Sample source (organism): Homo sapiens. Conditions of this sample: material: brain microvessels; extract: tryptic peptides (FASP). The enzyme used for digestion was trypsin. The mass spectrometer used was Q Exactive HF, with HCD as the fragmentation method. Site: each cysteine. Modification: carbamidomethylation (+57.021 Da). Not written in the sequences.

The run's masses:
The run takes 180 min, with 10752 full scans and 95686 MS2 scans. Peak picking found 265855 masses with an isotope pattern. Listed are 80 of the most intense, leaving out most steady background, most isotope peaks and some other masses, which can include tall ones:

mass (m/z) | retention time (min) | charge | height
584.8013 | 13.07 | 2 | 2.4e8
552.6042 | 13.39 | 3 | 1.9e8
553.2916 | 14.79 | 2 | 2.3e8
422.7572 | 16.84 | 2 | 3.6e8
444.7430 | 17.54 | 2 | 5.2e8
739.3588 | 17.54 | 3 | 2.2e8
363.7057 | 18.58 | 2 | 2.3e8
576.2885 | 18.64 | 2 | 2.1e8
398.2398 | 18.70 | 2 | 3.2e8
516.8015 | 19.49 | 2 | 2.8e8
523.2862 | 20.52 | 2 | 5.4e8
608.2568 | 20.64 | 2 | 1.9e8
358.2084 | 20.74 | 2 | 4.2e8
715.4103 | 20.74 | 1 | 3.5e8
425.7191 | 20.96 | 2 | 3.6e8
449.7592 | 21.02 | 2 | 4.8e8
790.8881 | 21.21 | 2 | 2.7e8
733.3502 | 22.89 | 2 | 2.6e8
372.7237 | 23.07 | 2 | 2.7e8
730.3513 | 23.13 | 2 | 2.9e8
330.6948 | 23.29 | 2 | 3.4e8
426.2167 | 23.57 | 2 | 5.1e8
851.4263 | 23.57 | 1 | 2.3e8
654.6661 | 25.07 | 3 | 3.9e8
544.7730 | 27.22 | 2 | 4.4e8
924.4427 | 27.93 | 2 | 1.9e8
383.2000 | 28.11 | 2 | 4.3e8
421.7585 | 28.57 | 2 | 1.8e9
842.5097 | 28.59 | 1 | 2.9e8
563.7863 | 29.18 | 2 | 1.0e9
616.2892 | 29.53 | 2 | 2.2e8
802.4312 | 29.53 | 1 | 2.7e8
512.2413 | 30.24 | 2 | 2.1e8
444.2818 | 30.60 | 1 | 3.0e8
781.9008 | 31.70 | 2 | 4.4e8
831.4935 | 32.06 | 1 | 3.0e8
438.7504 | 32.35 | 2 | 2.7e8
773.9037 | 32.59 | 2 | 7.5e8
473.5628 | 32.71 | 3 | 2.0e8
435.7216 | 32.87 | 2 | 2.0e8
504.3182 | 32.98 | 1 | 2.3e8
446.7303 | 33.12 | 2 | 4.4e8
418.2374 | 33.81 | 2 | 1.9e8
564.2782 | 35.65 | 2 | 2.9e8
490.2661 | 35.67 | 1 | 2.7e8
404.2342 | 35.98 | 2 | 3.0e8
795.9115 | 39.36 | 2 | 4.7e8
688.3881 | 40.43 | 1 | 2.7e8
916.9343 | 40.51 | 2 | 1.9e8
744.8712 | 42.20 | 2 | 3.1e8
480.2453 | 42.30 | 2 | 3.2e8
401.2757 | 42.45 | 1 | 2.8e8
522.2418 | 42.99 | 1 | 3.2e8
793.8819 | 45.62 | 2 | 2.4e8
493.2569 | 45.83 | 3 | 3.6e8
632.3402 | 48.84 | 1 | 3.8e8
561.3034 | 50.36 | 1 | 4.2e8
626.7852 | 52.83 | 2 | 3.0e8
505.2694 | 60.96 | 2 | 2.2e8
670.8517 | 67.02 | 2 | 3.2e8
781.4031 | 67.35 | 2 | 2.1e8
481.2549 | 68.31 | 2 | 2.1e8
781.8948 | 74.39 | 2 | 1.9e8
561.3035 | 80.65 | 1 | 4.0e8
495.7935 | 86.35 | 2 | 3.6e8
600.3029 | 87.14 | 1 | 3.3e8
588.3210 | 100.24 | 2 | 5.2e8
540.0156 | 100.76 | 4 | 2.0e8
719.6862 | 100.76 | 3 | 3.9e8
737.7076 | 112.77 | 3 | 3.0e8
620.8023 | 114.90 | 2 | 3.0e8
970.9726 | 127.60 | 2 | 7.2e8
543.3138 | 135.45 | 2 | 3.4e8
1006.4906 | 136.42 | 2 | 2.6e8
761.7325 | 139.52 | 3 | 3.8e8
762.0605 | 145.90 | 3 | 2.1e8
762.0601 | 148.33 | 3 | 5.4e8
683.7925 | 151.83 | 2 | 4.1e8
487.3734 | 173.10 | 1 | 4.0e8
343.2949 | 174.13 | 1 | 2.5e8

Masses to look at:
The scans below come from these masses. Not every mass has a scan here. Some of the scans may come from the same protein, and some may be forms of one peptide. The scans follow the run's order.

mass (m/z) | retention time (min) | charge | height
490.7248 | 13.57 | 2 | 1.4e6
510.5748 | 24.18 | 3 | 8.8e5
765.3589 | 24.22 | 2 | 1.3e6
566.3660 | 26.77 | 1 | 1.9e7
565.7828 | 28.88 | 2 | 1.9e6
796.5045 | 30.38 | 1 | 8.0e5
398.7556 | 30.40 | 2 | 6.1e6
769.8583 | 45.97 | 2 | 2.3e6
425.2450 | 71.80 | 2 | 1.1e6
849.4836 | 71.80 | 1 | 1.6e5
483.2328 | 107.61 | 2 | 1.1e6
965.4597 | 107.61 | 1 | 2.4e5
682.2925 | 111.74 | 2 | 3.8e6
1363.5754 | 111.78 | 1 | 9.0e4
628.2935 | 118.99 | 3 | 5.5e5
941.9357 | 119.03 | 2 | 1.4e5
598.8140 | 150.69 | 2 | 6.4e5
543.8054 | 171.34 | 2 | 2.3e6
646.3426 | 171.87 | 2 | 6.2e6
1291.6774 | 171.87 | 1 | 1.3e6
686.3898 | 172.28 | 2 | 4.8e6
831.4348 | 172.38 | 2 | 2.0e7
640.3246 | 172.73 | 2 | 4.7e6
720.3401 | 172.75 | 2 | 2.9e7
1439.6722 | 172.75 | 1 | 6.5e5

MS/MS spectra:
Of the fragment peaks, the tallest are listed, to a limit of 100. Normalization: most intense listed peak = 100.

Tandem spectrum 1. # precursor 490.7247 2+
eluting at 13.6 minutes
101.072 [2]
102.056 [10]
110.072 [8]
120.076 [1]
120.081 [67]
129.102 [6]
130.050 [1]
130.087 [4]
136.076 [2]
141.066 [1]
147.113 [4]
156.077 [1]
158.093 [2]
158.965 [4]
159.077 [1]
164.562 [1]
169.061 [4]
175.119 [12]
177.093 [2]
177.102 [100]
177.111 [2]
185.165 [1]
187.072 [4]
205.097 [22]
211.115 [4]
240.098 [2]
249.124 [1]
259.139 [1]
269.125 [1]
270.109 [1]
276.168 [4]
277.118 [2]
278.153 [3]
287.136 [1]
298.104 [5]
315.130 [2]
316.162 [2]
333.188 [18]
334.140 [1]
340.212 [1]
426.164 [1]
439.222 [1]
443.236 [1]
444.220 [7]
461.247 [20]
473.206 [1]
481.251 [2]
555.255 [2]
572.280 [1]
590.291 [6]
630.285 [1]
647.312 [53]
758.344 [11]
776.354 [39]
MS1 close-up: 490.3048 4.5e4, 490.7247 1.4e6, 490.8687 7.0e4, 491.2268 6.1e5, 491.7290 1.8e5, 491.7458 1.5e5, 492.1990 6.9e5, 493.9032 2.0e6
Top hit: GFEGEQGTR (prob. 99%)
Source protein: Collagen alpha-3(VI) chain (COL6A3, P12111)
Ion assignments: 175.119: y1, 276.168: y2, 333.188: y3, 461.247: y4, 590.291: y5, 647.312: y6, 776.354: y7, 205.097: b2, 334.140: b3, 158.093: y1-NH3, 259.139: y2-NH3, 316.162: y3-NH3, 443.236: y4-H2O, 444.220: y4-NH3, 572.280: y5-H2O, 287.136: y5-NH3 2+, 630.285: y6-NH3, 758.344: y7-H2O, 177.102: a2, 141.066: GT-H2O internal, 159.077: GT internal, 169.061: EG-H2O internal, 187.072: EG internal, 249.124: FE-CO internal, 277.118: FE internal, 315.130: GEQ internal, 101.072: imm Q, 102.056: imm E, 120.081: imm F

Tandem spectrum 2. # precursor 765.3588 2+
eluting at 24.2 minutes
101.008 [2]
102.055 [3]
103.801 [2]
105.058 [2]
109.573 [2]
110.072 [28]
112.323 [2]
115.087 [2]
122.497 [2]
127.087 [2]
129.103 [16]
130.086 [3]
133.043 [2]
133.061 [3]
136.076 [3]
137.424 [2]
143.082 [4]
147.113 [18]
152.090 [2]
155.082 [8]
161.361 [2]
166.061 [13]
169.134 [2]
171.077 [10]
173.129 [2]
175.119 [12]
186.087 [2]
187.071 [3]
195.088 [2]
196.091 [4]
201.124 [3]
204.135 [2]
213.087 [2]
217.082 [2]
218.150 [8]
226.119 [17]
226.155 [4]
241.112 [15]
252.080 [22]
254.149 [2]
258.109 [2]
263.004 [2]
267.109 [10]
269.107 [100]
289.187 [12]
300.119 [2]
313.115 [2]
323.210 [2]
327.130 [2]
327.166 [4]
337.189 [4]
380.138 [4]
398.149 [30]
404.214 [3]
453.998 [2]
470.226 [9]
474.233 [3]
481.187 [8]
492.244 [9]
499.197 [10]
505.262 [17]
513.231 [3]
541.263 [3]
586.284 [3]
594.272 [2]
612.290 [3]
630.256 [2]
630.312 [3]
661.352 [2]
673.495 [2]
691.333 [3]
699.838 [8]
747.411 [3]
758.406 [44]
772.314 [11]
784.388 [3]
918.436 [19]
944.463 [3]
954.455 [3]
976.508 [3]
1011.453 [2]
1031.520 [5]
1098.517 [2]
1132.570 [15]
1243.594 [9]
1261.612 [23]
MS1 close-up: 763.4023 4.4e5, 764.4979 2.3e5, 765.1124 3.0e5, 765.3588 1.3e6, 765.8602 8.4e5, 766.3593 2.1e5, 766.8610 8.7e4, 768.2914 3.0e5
Top hit: MHETLCPGVTDAAK (prob. 99%)
Source protein: Collagen alpha-3(VI) chain (COL6A3, P12111)
Ion assignments: 147.113: y1, 218.150: y2, 289.187: y3, 404.214: y4, 505.262: y5, 661.352: y7, 758.406: y8, 918.436: y9, 1031.520: y10, 1132.570: y11, 1261.612: y12, 699.838: y13 2+, 269.107: b2, 398.149: b3, 499.197: b4, 772.314: b6, 513.231: b9 2+, 129.103: y1-H2O, 130.086: y1-NH3, 201.124: y2-NH3, 1243.594: y12-H2O, 380.138: b3-H2O, 481.187: b4-H2O, 594.272: b5-H2O, 241.112: a2, 115.087: AA-CO internal, 127.087: PG-CO internal, 143.082: AA internal, 155.082: PG internal, 187.071: DA internal, 217.082: TD internal, 254.149: PGV internal, 258.109: DAA internal, 267.109: HE internal, 470.226: PGVTD internal, 541.263: PGVTDA internal, 102.055: imm E, 110.072: imm H, 133.043: imm C(cam)

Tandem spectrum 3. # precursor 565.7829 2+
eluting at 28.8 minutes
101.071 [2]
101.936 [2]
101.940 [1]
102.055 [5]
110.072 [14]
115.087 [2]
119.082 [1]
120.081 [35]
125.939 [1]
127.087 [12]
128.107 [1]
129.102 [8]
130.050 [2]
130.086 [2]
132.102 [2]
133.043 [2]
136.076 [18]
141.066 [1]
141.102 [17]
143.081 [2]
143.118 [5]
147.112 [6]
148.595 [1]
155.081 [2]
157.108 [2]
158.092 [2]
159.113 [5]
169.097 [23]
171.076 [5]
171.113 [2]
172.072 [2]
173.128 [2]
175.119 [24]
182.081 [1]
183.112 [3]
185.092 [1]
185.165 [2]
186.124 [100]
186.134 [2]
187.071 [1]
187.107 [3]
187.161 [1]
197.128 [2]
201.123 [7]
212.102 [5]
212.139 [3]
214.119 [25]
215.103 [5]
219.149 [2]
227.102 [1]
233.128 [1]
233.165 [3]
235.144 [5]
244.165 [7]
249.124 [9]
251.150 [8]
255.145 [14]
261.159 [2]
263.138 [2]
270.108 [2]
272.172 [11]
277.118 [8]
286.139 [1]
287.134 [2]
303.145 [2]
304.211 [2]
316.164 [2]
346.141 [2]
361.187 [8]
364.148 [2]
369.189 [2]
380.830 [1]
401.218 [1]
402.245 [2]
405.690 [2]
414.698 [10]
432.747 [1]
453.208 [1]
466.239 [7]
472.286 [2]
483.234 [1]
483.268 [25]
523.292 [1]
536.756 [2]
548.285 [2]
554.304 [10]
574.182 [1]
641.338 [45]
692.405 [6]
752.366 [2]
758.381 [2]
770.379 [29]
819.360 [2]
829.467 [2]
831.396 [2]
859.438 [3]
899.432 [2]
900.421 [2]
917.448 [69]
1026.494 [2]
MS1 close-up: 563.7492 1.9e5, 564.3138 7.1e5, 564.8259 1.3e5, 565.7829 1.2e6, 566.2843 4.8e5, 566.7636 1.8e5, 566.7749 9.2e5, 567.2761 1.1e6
Top hit: NVFESAPNPR (prob. 99%)
Source protein: Collagen alpha-3(VI) chain (COL6A3, P12111)
Ion assignments: 175.119: y1, 272.172: y2, 483.268: y4, 554.304: y5, 641.338: y6, 770.379: y7, 917.448: y8, 214.119: b2, 361.187: b3, 157.108: y1-H2O, 158.092: y1-NH3, 255.145: y2-NH3, 369.189: y3-NH3, 466.239: y4-NH3, 752.366: y7-H2O, 899.432: y8-H2O, 900.421: y8-NH3, 186.124: a2, 141.102: AP-CO internal, 169.097: AP internal, 212.102: PN internal, 249.124: FE-CO internal, 277.118: FE internal, 346.141: FES-H2O internal, 364.148: FES internal, 102.055: imm E, 120.081: imm F

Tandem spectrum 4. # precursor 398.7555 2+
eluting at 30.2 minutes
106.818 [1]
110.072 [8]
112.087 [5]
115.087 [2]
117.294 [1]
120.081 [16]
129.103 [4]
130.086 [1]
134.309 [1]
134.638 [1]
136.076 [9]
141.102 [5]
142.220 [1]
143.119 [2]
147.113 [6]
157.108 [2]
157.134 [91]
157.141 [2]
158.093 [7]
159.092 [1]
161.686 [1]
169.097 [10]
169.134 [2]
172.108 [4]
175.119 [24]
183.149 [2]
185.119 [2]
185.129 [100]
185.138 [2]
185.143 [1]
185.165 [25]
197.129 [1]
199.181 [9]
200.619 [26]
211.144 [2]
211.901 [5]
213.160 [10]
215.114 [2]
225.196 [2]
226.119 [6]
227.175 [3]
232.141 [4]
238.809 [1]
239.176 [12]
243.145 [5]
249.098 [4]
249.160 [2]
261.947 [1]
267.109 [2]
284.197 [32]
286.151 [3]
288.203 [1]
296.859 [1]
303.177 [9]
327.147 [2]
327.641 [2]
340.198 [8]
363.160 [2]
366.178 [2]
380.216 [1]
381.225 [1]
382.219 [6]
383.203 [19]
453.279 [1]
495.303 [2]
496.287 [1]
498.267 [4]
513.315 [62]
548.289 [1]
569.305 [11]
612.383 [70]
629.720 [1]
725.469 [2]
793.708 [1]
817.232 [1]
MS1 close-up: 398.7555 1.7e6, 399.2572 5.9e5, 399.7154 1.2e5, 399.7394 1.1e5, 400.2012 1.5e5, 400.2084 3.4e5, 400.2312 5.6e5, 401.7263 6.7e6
Top hit: ALVLPAGR (prob. 99%)
Source protein: Collagen alpha-3(VI) chain (COL6A3, P12111)
Ion assignments: 175.119: y1, 232.141: y2, 303.177: y3, 200.619: y4 2+, 513.315: y5, 612.383: y6, 725.469: y7, 185.129: b2, 284.197: b3, 157.108: y1-H2O, 158.093: y1-NH3, 215.114: y2-NH3, 286.151: y3-NH3, 382.219: y4-H2O, 383.203: y4-NH3, 496.287: y5-NH3, 157.134: a2, 141.102: PA-CO internal, 169.097: PA internal, 183.149: LP-CO internal, 185.165: LV-CO internal, 211.144: LP internal, 213.160: LV internal, 226.119: PAG internal, 112.087: imm R-NH3

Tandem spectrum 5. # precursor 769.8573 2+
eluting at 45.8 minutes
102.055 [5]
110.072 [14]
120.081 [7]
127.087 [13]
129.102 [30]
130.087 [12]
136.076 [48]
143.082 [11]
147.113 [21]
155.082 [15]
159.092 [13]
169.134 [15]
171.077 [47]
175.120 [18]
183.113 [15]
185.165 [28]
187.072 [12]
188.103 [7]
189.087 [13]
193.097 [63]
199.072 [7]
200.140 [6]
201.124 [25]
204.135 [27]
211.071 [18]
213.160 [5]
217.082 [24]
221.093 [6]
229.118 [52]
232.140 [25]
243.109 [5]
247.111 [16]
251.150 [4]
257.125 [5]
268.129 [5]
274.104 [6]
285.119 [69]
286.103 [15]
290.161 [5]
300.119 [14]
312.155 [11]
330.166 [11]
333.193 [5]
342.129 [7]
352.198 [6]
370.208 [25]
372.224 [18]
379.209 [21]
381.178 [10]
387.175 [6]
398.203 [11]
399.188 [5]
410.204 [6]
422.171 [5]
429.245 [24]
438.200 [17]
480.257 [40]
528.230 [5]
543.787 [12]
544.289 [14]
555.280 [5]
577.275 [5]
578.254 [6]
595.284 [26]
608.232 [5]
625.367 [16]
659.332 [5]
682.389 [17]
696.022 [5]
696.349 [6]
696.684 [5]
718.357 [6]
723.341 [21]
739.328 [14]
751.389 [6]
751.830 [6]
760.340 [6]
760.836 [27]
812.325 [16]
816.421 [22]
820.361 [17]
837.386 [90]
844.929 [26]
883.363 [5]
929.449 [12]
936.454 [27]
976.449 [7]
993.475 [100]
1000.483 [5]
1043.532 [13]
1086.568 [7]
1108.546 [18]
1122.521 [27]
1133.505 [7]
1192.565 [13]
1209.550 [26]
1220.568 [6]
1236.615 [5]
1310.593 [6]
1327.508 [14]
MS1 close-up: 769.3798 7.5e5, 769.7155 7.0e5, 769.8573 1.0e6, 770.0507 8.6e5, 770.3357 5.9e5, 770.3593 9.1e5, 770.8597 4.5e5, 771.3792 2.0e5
Top hit: LDTSEGVNQDTFGR (prob. 99%)
Source protein: Collagen alpha-3(VI) chain (COL6A3, P12111)
Ion assignments: 175.120: y1, 232.140: y2, 379.209: y3, 480.257: y4, 595.284: y5, 723.341: y6, 837.386: y7, 936.454: y8, 993.475: y9, 1122.521: y10, 1209.550: y11, 1310.593: y12, 229.118: b2, 330.166: b3, 577.275: y5-H2O, 578.254: y5-NH3, 820.361: y7-NH3, 976.449: y9-NH3, 312.155: b3-H2O, 399.188: b4-H2O, 528.230: b5-H2O, 201.124: a2, 274.104: SEG internal, 102.055: imm E, 120.081: imm F

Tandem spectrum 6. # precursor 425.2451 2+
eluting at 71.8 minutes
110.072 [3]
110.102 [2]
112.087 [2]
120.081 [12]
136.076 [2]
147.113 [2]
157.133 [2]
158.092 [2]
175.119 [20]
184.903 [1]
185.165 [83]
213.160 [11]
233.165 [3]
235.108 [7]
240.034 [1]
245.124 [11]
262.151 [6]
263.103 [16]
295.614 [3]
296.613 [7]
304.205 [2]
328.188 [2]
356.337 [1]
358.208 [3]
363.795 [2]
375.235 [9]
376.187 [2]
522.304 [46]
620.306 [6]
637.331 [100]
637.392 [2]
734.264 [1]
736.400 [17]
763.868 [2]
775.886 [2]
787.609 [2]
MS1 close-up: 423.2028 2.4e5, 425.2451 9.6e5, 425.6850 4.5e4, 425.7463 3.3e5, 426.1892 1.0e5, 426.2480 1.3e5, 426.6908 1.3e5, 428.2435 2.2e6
Top hit: LVDFLSR (prob. 99%)
Source protein: Collagen alpha-3(VI) chain (COL6A3, P12111)
Ion assignments: 175.119: y1, 262.151: y2, 375.235: y3, 522.304: y4, 637.331: y5, 736.400: y6, 213.160: b2, 328.188: b3, 158.092: y1-NH3, 245.124: y2-NH3, 358.208: y3-NH3, 620.306: y5-NH3, 185.165: a2, 235.108: DF-CO internal, 263.103: DF internal, 376.187: DFL internal, 112.087: imm R-NH3, 120.081: imm F

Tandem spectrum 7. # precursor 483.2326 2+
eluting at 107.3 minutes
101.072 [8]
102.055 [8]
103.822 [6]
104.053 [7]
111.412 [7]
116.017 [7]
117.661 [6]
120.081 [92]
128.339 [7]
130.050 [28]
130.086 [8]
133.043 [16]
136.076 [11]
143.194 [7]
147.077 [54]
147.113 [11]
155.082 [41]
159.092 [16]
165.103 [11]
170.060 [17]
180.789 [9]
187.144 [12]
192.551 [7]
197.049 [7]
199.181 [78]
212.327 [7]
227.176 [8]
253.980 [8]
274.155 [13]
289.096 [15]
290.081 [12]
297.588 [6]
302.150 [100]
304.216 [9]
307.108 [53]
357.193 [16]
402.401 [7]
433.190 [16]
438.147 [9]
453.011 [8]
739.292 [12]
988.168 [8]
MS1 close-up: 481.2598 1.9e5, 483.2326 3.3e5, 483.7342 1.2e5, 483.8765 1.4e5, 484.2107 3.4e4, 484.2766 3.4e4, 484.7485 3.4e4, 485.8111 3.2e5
Top hit: IIPGFMCQ (prob. 98%)
Source protein: Peptidyl-prolyl cis-trans isomerase A (PPIA, P62937) (or a close relative)
Ion assignments: 147.077: y1, 307.108: y2, 438.147: y3, 739.292: y6, 227.176: b2, 130.050: y1-NH3, 289.096: y2-H2O, 290.081: y2-NH3, 199.181: a2, 155.082: PG internal, 302.150: PGF internal, 433.190: PGFM internal, 101.072: imm Q, 104.053: imm M, 120.081: imm F, 133.043: imm C(cam)

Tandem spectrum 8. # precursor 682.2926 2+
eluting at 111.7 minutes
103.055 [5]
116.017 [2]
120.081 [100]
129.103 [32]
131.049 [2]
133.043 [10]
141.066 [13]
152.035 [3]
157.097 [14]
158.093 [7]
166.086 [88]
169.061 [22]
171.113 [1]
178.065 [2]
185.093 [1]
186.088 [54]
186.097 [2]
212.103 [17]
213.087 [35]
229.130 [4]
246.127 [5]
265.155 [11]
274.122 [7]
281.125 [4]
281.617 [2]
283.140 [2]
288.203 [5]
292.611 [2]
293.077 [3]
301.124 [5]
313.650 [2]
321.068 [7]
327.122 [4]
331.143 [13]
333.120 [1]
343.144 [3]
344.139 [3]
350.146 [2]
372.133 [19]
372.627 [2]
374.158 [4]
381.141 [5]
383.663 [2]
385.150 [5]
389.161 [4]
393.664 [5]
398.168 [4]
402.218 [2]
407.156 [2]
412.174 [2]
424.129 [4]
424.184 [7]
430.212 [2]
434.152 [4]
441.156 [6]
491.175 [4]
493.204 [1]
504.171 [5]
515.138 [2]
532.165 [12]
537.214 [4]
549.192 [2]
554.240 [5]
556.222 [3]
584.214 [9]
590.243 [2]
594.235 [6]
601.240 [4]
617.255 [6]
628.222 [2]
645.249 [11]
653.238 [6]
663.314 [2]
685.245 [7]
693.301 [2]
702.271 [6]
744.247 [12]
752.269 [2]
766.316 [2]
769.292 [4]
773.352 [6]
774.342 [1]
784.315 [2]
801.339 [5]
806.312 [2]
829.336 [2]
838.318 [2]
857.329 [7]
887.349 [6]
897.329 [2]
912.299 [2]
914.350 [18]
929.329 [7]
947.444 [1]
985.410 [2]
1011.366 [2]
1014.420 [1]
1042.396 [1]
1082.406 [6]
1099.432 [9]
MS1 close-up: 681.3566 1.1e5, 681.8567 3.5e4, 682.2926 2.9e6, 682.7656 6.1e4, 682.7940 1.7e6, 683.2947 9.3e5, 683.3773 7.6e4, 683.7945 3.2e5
Top hit: ANPDPNCCLGVF (prob. 99%)
Source protein: Transformer-2 protein homolog beta (TRA2B, P62995)
Ion assignments: 166.086: y1, 265.155: y2, 186.088: b2, 283.140: b3, 398.168: b4, 769.292: b7, 929.329: b8, 1099.432: b10, 169.061: b2-NH3, 381.141: b4-NH3, 752.269: b7-NH3, 912.299: b8-NH3, 1082.406: b10-NH3, 158.093: a2, 129.103: GV-CO internal, 157.097: GV internal, 171.113: LG internal, 185.093: PD-CO internal, 212.103: NP internal, 213.087: PD internal, 246.127: CL-CO internal, 274.122: CL internal, 321.068: CC internal, 331.143: CLG internal, 372.133: PNC internal, 424.184: NPDP internal, 430.212: CLGV internal, 434.152: CCL internal, 491.175: CCLG internal, 532.165: PNCC internal, 584.214: PDPNC internal, 645.249: PNCCL internal, 702.271: PNCCLG internal, 744.247: PDPNCC internal, 120.081: imm F, 133.043: imm C(cam)

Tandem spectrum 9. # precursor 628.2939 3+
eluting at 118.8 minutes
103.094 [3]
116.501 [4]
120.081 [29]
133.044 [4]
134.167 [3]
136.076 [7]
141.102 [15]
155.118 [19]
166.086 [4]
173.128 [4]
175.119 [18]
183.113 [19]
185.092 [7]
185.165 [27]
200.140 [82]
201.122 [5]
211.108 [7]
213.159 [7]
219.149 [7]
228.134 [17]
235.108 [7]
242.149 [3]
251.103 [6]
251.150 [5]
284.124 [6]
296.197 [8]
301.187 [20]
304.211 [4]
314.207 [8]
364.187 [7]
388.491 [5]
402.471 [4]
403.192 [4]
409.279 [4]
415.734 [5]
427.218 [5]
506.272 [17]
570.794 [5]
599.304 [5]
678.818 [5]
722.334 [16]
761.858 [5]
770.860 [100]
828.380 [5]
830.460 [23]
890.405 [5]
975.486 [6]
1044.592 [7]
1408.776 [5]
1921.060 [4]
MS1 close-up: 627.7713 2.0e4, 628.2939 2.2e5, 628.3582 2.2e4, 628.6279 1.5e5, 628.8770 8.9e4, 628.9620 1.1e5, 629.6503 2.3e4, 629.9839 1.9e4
Top hit: NIDPSCGFGSWRPSFR (prob. 90%)
Source protein: Collagen alpha-3(VI) chain (COL6A3, P12111)
Ion assignments: 175.119: y1, 506.272: y4, 678.818: y11 2+, 722.334: y12 2+, 770.860: y13 2+, 828.380: y14 2+, 228.134: b2, 975.486: y8-NH3, 761.858: y13-H2O 2+, 211.108: b2-NH3, 200.140: a2, 185.092: PS internal, 235.108: SF internal, 120.081: imm F, 133.044: imm C(cam)

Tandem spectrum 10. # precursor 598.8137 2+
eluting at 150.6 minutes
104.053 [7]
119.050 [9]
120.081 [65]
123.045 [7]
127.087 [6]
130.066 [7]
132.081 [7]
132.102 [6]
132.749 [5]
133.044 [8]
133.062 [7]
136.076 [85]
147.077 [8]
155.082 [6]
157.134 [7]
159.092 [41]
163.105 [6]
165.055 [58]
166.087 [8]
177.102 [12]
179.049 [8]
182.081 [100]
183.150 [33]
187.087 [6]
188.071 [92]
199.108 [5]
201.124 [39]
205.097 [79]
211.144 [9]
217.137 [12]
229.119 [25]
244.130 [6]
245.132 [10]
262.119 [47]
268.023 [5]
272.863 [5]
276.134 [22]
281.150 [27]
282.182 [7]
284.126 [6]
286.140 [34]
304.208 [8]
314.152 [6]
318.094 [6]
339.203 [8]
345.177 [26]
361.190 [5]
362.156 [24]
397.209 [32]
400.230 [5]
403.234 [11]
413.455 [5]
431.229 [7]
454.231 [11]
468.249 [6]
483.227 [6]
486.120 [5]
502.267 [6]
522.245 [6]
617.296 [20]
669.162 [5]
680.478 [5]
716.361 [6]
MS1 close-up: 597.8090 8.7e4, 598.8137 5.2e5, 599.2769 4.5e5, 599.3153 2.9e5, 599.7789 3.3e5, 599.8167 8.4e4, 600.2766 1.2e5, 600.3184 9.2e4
Top hit: YGPIADVSIVY (prob. 99%)
Source protein: Transformer-2 protein homolog beta (TRA2B, P62995)
Ion assignments: 182.081: y1, 281.150: y2, 431.229: b4, 502.267: b5, 617.296: b6, 716.361: b7, 403.234: a4, 282.182: PIA internal, 286.140: ADV internal, 339.203: GPIA internal, 397.209: PIAD internal, 136.076: imm Y

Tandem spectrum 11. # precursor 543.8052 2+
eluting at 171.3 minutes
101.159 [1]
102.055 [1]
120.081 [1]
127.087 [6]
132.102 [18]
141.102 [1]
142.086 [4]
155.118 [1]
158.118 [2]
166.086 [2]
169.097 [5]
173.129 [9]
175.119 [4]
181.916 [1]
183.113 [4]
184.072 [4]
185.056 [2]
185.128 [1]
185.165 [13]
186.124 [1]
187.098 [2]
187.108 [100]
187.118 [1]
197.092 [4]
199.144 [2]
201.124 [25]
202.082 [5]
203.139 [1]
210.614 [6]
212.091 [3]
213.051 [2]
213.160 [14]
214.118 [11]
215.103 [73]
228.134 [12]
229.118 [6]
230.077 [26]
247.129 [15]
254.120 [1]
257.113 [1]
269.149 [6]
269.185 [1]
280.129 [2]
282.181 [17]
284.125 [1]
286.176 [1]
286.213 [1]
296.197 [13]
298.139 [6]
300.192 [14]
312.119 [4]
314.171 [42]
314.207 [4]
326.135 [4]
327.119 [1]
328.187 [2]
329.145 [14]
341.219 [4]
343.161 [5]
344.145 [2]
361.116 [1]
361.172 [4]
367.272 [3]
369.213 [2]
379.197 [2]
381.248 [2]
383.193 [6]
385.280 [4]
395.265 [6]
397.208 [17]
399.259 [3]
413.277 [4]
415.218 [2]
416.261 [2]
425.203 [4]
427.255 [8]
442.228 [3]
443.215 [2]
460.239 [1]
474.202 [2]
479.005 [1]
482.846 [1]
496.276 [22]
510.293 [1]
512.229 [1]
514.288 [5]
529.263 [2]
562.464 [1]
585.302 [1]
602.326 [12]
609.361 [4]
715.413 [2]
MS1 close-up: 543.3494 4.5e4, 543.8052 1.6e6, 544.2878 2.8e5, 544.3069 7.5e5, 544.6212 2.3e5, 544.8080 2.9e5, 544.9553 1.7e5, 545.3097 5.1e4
Top hit: DVVLSIVNDL (prob. 99%)
Source protein: Collagen alpha-3(VI) chain (COL6A3, P12111)
Ion assignments: 132.102: y1, 247.129: y2, 361.172: y3, 460.239: y4, 215.103: b2, 314.171: b3, 427.255: b4, 514.288: b5, 229.118: y2-H2O, 343.161: y3-H2O, 344.145: y3-NH3, 442.228: y4-H2O, 443.215: y4-NH3, 197.092: b2-H2O, 496.276: b5-H2O, 609.361: b6-H2O, 187.108: a2, 286.176: a3, 399.259: a4, 173.129: LS-CO internal, 183.113: LS-H2O internal, 185.165: VL-CO internal, 186.124: VN-CO internal, 199.144: VV internal, 201.124: LS internal, 202.082: ND-CO internal, 213.160: VL internal, 214.118: VN internal, 230.077: ND internal, 282.181: VLS-H2O internal, 296.197: LSI-H2O internal, 300.192: VLS internal, 314.207: LSI internal, 329.145: VND internal, 413.277: VLSI internal

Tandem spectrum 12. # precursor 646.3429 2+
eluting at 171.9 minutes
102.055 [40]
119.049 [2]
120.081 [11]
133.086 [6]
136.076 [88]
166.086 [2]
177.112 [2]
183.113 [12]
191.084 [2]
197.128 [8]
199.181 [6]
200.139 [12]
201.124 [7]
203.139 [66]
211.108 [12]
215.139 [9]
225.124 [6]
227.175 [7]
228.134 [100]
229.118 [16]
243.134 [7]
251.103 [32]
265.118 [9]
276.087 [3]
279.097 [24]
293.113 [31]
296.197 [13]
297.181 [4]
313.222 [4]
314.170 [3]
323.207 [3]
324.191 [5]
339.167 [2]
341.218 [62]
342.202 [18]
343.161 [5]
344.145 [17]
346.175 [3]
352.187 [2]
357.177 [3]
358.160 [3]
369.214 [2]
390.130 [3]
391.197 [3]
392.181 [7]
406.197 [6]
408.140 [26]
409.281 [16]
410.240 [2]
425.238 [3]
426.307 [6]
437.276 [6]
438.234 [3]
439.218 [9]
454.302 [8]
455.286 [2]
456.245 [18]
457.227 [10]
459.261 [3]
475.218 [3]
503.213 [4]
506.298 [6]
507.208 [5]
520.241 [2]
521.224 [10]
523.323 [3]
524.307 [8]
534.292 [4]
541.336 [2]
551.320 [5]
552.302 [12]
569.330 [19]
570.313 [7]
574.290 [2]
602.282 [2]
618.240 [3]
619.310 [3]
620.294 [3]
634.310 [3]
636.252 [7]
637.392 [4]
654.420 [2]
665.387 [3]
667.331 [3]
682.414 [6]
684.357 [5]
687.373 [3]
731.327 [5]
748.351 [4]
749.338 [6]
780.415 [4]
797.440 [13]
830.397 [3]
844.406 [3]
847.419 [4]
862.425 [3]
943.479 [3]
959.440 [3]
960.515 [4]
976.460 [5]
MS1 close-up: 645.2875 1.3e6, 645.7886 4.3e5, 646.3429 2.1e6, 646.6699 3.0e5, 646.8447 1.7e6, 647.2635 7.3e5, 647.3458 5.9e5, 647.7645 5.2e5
Top hit: LNLLDLDYELA (prob. 98%)
Source protein: Collagen alpha-3(VI) chain (COL6A3, P12111)
Ion assignments: 203.139: y2, 228.134: b2, 341.218: b3, 454.302: b4, 569.330: b5, 682.414: b6, 797.440: b7, 314.170: y3-H2O, 211.108: b2-NH3, 323.207: b3-H2O, 324.191: b3-NH3, 437.276: b4-NH3, 551.320: b5-H2O, 552.302: b5-NH3, 665.387: b6-NH3, 780.415: b7-NH3, 943.479: b8-NH3, 200.139: a2, 313.222: a3, 426.307: a4, 541.336: a5, 654.420: a6, 199.181: LL-CO internal, 201.124: LD-CO internal, 215.139: EL-CO internal, 225.124: EL-H2O internal, 227.175: LL internal, 229.118: LD internal, 243.134: EL internal, 251.103: DY-CO internal, 265.118: YE-CO internal, 279.097: DY internal, 293.113: YE internal, 342.202: LLD internal, 344.145: DLD internal, 390.130: DYE-H2O internal, 392.181: LDY internal, 406.197: YEL internal, 408.140: DYE internal, 455.286: LLDL internal, 456.245: NLLD internal, 457.227: LDLD internal, 507.208: DLDY internal, 521.224: LDYE internal, 102.055: imm E, 136.076: imm Y

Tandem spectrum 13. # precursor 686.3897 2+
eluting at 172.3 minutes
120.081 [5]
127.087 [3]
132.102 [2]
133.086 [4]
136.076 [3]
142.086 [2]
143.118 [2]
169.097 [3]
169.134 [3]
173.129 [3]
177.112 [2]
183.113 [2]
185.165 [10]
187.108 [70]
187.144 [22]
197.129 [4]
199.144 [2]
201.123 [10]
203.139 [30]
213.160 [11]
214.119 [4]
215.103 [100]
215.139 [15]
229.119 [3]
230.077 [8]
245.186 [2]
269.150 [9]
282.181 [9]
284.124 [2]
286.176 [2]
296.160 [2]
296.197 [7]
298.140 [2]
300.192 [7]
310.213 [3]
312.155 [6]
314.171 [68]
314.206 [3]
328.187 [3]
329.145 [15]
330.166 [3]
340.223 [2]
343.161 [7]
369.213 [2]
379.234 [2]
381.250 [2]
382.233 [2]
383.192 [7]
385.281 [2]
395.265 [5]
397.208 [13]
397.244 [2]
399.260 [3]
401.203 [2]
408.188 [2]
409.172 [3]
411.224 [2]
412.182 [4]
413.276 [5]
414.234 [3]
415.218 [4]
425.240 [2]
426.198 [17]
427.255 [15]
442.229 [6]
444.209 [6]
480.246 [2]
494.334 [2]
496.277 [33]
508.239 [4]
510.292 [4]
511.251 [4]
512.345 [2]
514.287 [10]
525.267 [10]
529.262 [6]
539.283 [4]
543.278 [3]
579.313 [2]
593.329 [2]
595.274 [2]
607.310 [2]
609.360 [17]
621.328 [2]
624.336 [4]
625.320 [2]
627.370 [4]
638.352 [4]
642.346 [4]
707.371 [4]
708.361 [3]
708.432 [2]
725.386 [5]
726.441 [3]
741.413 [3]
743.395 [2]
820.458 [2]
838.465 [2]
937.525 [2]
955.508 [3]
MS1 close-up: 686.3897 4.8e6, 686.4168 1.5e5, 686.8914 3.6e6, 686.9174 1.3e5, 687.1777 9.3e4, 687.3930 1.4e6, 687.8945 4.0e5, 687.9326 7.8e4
Against scan 11, the neutral mass is about 285.17 Da heavier. Shared peaks include that scan's b2, b3, b4 and b5.
Top hit: DVVLSIVNDLTIA (prob. 99%)
Source protein: Collagen alpha-3(VI) chain (COL6A3, P12111)
Ion assignments: 203.139: y2, 215.103: b2, 314.171: b3, 427.255: b4, 514.287: b5, 627.370: b6, 726.441: b7, 955.508: b9, 399.260: y4-H2O, 296.160: b3-H2O, 496.277: b5-H2O, 609.360: b6-H2O, 708.432: b7-H2O, 187.108: a2, 286.176: a3, 173.129: LS-CO internal, 183.113: LS-H2O internal, 185.165: VL-CO internal, 187.144: LT-CO internal, 197.129: LT-H2O internal, 199.144: VV internal, 201.123: LS internal, 213.160: VL internal, 214.119: VN internal, 215.139: LT internal, 229.119: DL internal, 230.077: ND internal, 282.181: VLS-H2O internal, 296.197: LSI-H2O internal, 300.192: VLS internal, 312.155: DLT-H2O internal, 314.206: LSI internal, 329.145: VND internal, 330.166: DLT internal, 343.161: NDL internal, 413.276: VLSI internal, 414.234: SIVN internal, 442.229: IVND internal, 444.209: NDLT internal

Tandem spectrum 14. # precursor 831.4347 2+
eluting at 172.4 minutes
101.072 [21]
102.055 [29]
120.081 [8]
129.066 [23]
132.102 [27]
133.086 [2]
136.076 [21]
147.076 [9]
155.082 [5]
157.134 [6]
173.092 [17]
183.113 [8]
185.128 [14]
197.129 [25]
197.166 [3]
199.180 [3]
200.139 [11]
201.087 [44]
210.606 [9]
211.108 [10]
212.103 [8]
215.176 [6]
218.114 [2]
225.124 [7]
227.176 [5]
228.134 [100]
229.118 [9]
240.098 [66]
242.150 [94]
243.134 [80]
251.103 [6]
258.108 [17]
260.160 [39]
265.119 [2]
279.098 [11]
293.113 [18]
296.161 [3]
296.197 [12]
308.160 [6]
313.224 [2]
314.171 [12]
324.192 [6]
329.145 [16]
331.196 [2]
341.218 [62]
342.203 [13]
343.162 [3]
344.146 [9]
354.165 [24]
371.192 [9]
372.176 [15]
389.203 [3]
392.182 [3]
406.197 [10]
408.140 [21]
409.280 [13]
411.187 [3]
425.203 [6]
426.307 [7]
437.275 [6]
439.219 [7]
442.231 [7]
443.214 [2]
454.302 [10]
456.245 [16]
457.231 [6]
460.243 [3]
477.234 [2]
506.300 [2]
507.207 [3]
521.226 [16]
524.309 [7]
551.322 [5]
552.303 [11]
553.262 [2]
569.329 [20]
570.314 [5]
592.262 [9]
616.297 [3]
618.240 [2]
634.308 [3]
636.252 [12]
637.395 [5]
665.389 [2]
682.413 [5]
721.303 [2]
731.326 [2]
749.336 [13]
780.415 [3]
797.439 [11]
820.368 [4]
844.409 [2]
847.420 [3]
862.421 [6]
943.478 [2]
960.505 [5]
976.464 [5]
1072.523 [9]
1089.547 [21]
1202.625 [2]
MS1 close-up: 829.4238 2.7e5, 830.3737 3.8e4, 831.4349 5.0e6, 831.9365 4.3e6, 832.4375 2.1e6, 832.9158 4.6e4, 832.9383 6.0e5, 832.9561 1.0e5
Against scan 12, the neutral mass is about 370.18 Da heavier. Shared peaks include scan 12's b2, b3, b4, b5, b6 and b7.
Top hit: LNLLDLDYELAEQL (prob. 98%)
Source protein: Collagen alpha-3(VI) chain (COL6A3, P12111)
Ion assignments: 132.102: y1, 260.160: y2, 389.203: y3, 460.243: y4, 228.134: b2, 341.218: b3, 454.302: b4, 569.329: b5, 682.413: b6, 797.439: b7, 960.505: b8, 1089.547: b9, 1202.625: b10, 242.150: y2-H2O, 243.134: y2-NH3, 371.192: y3-H2O, 372.176: y3-NH3, 442.231: y4-H2O, 443.214: y4-NH3, 847.420: y7-H2O, 211.108: b2-NH3, 324.192: b3-NH3, 437.275: b4-NH3, 551.322: b5-H2O, 552.303: b5-NH3, 665.389: b6-NH3, 780.415: b7-NH3, 943.478: b8-NH3, 1072.523: b9-NH3, 200.139: a2, 313.224: a3, 426.307: a4, 296.161: ELA-H2O internal, 314.171: ELA internal, 329.145: AEQ internal, 342.203: LLD internal, 344.146: DLD internal, 392.182: LDY internal, 406.197: YEL internal, 408.140: DYE internal, 456.245: NLLD internal, 457.231: LDLD internal, 477.234: YELA internal, 507.207: DLDY internal, 521.226: LDYE internal, 101.072: imm Q, 102.055: imm E, 136.076: imm Y

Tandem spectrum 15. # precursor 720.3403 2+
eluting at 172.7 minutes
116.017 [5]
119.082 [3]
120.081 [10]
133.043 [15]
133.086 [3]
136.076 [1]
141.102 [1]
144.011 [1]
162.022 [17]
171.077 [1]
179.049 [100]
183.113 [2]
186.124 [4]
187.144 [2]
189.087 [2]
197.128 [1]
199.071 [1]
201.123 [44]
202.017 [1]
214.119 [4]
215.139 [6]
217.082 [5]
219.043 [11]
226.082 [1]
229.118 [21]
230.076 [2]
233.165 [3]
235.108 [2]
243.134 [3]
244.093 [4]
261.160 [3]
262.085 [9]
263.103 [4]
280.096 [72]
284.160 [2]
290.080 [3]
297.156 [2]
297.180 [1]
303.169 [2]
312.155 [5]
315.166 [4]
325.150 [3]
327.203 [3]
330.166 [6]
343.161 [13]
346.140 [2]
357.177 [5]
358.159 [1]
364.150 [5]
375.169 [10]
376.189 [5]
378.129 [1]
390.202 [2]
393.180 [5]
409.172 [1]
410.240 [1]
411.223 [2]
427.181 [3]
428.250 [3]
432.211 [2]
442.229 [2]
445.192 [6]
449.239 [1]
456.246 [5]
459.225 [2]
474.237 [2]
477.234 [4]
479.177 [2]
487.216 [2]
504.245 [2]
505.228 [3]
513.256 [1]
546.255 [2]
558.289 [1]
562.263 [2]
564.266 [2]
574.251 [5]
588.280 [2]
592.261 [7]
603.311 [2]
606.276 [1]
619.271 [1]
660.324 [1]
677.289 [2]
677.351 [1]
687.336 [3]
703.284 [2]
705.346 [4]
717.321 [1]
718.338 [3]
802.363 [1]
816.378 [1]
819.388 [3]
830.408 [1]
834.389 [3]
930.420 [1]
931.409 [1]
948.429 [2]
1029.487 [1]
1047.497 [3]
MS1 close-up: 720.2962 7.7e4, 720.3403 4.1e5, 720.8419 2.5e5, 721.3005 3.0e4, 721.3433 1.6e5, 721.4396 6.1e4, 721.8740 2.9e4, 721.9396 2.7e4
Top hit: DLTDFLENVLTC (prob. 99%)
Source protein: Collagen alpha-3(VI) chain (COL6A3, P12111)
Ion assignments: 179.049: y1, 280.096: y2, 393.180: y3, 229.118: b2, 330.166: b3, 445.192: b4, 592.261: b5, 705.346: b6, 834.389: b7, 948.429: b8, 1047.497: b9, 262.085: y2-H2O, 375.169: y3-H2O, 474.237: y4-H2O, 588.280: y5-H2O, 717.321: y6-H2O, 830.408: y7-H2O, 312.155: b3-H2O, 427.181: b4-H2O, 574.251: b5-H2O, 687.336: b6-H2O, 816.378: b7-H2O, 930.420: b8-H2O, 931.409: b8-NH3, 1029.487: b9-H2O, 201.123: a2, 564.266: a5, 677.351: a6, 186.124: NV-CO internal, 187.144: LT-CO internal, 189.087: TD-CO internal, 197.128: LT-H2O internal, 199.071: TD-H2O internal, 214.119: NV internal, 215.139: LT internal, 217.082: TD internal, 226.082: EN-H2O internal, 233.165: FL-CO internal, 235.108: DF-CO internal, 243.134: LE internal, 244.093: EN internal, 261.160: FL internal, 263.103: DF internal, 325.150: ENV-H2O internal, 327.203: NVL internal, 343.161: ENV internal, 346.140: TDF-H2O internal, 357.177: LEN internal, 364.150: TDF internal, 376.189: DFL internal, 390.202: FLE internal, 428.250: NVLT internal, 456.246: LENV internal, 477.234: LTDF internal, 504.245: FLEN internal, 505.228: DFLE internal, 120.081: imm F, 133.043: imm C(cam)

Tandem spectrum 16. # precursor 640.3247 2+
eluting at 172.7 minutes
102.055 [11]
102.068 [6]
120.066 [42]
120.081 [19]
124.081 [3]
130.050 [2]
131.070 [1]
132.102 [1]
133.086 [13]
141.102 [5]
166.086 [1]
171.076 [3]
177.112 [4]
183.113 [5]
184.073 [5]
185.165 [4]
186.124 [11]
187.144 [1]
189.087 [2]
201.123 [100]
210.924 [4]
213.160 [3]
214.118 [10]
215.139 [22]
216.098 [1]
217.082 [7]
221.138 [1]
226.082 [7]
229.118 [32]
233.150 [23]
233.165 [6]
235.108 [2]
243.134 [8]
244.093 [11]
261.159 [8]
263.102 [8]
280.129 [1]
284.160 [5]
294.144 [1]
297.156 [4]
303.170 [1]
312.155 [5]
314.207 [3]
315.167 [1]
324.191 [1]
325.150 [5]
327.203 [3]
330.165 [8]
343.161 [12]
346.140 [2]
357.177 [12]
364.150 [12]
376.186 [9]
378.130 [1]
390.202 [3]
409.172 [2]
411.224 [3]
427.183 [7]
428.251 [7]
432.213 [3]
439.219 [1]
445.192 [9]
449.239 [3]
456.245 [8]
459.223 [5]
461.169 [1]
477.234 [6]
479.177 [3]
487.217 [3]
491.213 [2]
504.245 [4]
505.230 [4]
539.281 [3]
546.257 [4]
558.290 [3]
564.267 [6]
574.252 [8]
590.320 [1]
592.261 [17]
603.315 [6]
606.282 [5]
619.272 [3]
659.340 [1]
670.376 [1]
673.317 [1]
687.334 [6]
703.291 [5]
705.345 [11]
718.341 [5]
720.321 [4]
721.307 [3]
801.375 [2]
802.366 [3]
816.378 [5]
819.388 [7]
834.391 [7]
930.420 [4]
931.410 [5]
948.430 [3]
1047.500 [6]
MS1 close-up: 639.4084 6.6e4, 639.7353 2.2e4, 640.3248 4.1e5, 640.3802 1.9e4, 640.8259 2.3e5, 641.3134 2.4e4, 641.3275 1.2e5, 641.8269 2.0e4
Against scan 15, this peptide measures about 160.03 Da lighter. The two peak together, so the shorter may have broken off the longer in the ion source. Recurring here: scan 15's b2, b3, b4, b5, b6, b7, b8 and b9. Shifted by that mass: scan 15's y2 to 120.066 (y1 here), y3 to 233.150 (y2 here).
Top hit: DLTDFLENVLT (prob. 99%)
Source protein: Collagen alpha-3(VI) chain (COL6A3, P12111)
Ion assignments: 120.066: y1, 233.150: y2, 229.118: b2, 330.165: b3, 445.192: b4, 592.261: b5, 705.345: b6, 834.391: b7, 948.430: b8, 1047.500: b9, 102.055: y1-H2O, 215.139: y2-H2O, 314.207: y3-H2O, 428.251: y4-H2O, 670.376: y6-H2O, 312.155: b3-H2O, 427.183: b4-H2O, 574.252: b5-H2O, 687.334: b6-H2O, 816.378: b7-H2O, 930.420: b8-H2O, 931.410: b8-NH3, 201.123: a2, 564.267: a5, 185.165: VL-CO internal, 186.124: NV-CO internal, 189.087: TD-CO internal, 213.160: VL internal, 214.118: NV internal, 216.098: EN-CO internal, 217.082: TD internal, 226.082: EN-H2O internal, 233.165: FL-CO internal, 235.108: DF-CO internal, 243.134: LE internal, 244.093: EN internal, 261.159: FL internal, 263.102: DF internal, 325.150: ENV-H2O internal, 327.203: NVL internal, 343.161: ENV internal, 346.140: TDF-H2O internal, 357.177: LEN internal, 364.150: TDF internal, 376.186: DFL internal, 390.202: FLE internal, 456.245: LENV internal, 477.234: LTDF internal, 504.245: FLEN internal, 505.230: DFLE internal, 120.081: imm F

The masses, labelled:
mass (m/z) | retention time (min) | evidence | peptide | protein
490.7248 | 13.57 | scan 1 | GFEGEQGTR | COL6A3
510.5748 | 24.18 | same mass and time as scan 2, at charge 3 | MHETLCPGVTDAAK | COL6A3
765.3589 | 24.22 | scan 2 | MHETLCPGVTDAAK | COL6A3
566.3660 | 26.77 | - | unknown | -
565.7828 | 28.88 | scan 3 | NVFESAPNPR | COL6A3
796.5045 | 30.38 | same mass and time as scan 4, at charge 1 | ALVLPAGR | COL6A3
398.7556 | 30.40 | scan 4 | ALVLPAGR | COL6A3
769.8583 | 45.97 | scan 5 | LDTSEGVNQDTFGR | COL6A3
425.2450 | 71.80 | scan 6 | LVDFLSR | COL6A3
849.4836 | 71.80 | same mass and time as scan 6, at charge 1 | LVDFLSR | COL6A3
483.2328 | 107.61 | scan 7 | IIPGFMCQ | PPIA (or a close relative)
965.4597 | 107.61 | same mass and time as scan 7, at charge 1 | IIPGFMCQ | PPIA (or a close relative)
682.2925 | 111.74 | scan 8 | ANPDPNCCLGVF | TRA2B
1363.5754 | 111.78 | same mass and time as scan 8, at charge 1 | ANPDPNCCLGVF | TRA2B
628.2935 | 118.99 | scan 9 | NIDPSCGFGSWRPSFR | COL6A3
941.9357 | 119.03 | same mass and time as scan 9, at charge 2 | NIDPSCGFGSWRPSFR | COL6A3
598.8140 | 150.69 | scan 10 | YGPIADVSIVY | TRA2B
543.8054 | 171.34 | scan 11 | DVVLSIVNDL | COL6A3
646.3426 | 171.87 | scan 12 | LNLLDLDYELA | COL6A3
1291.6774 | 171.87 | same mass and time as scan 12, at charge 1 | LNLLDLDYELA | COL6A3
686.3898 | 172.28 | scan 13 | DVVLSIVNDLTIA | COL6A3
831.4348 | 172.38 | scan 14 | LNLLDLDYELAEQL | COL6A3
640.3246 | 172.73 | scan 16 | DLTDFLENVLT | COL6A3
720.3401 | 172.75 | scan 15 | DLTDFLENVLTC | COL6A3
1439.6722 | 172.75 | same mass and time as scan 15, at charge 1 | DLTDFLENVLTC | COL6A3

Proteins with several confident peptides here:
- Scans 1, 2, 3, 4, 5, 6, 9, 11, 12, 13, 14, 15 and 16: 13 peptides of Collagen alpha-3(VI) chain (COL6A3, P12111). These scans cover residues 1820-1833, 2008-2021, 2219-2227, 2407-2420, 2423-2435, 2565-2584, 2592-2607, 2698-2704 and 2725-2734 of its 3177 residues.
- Scans 8 and 10: 2 peptides of Transformer-2 protein homolog beta (TRA2B, P62995). These scans cover residues 112-123 and 141-151 of its 288 residues.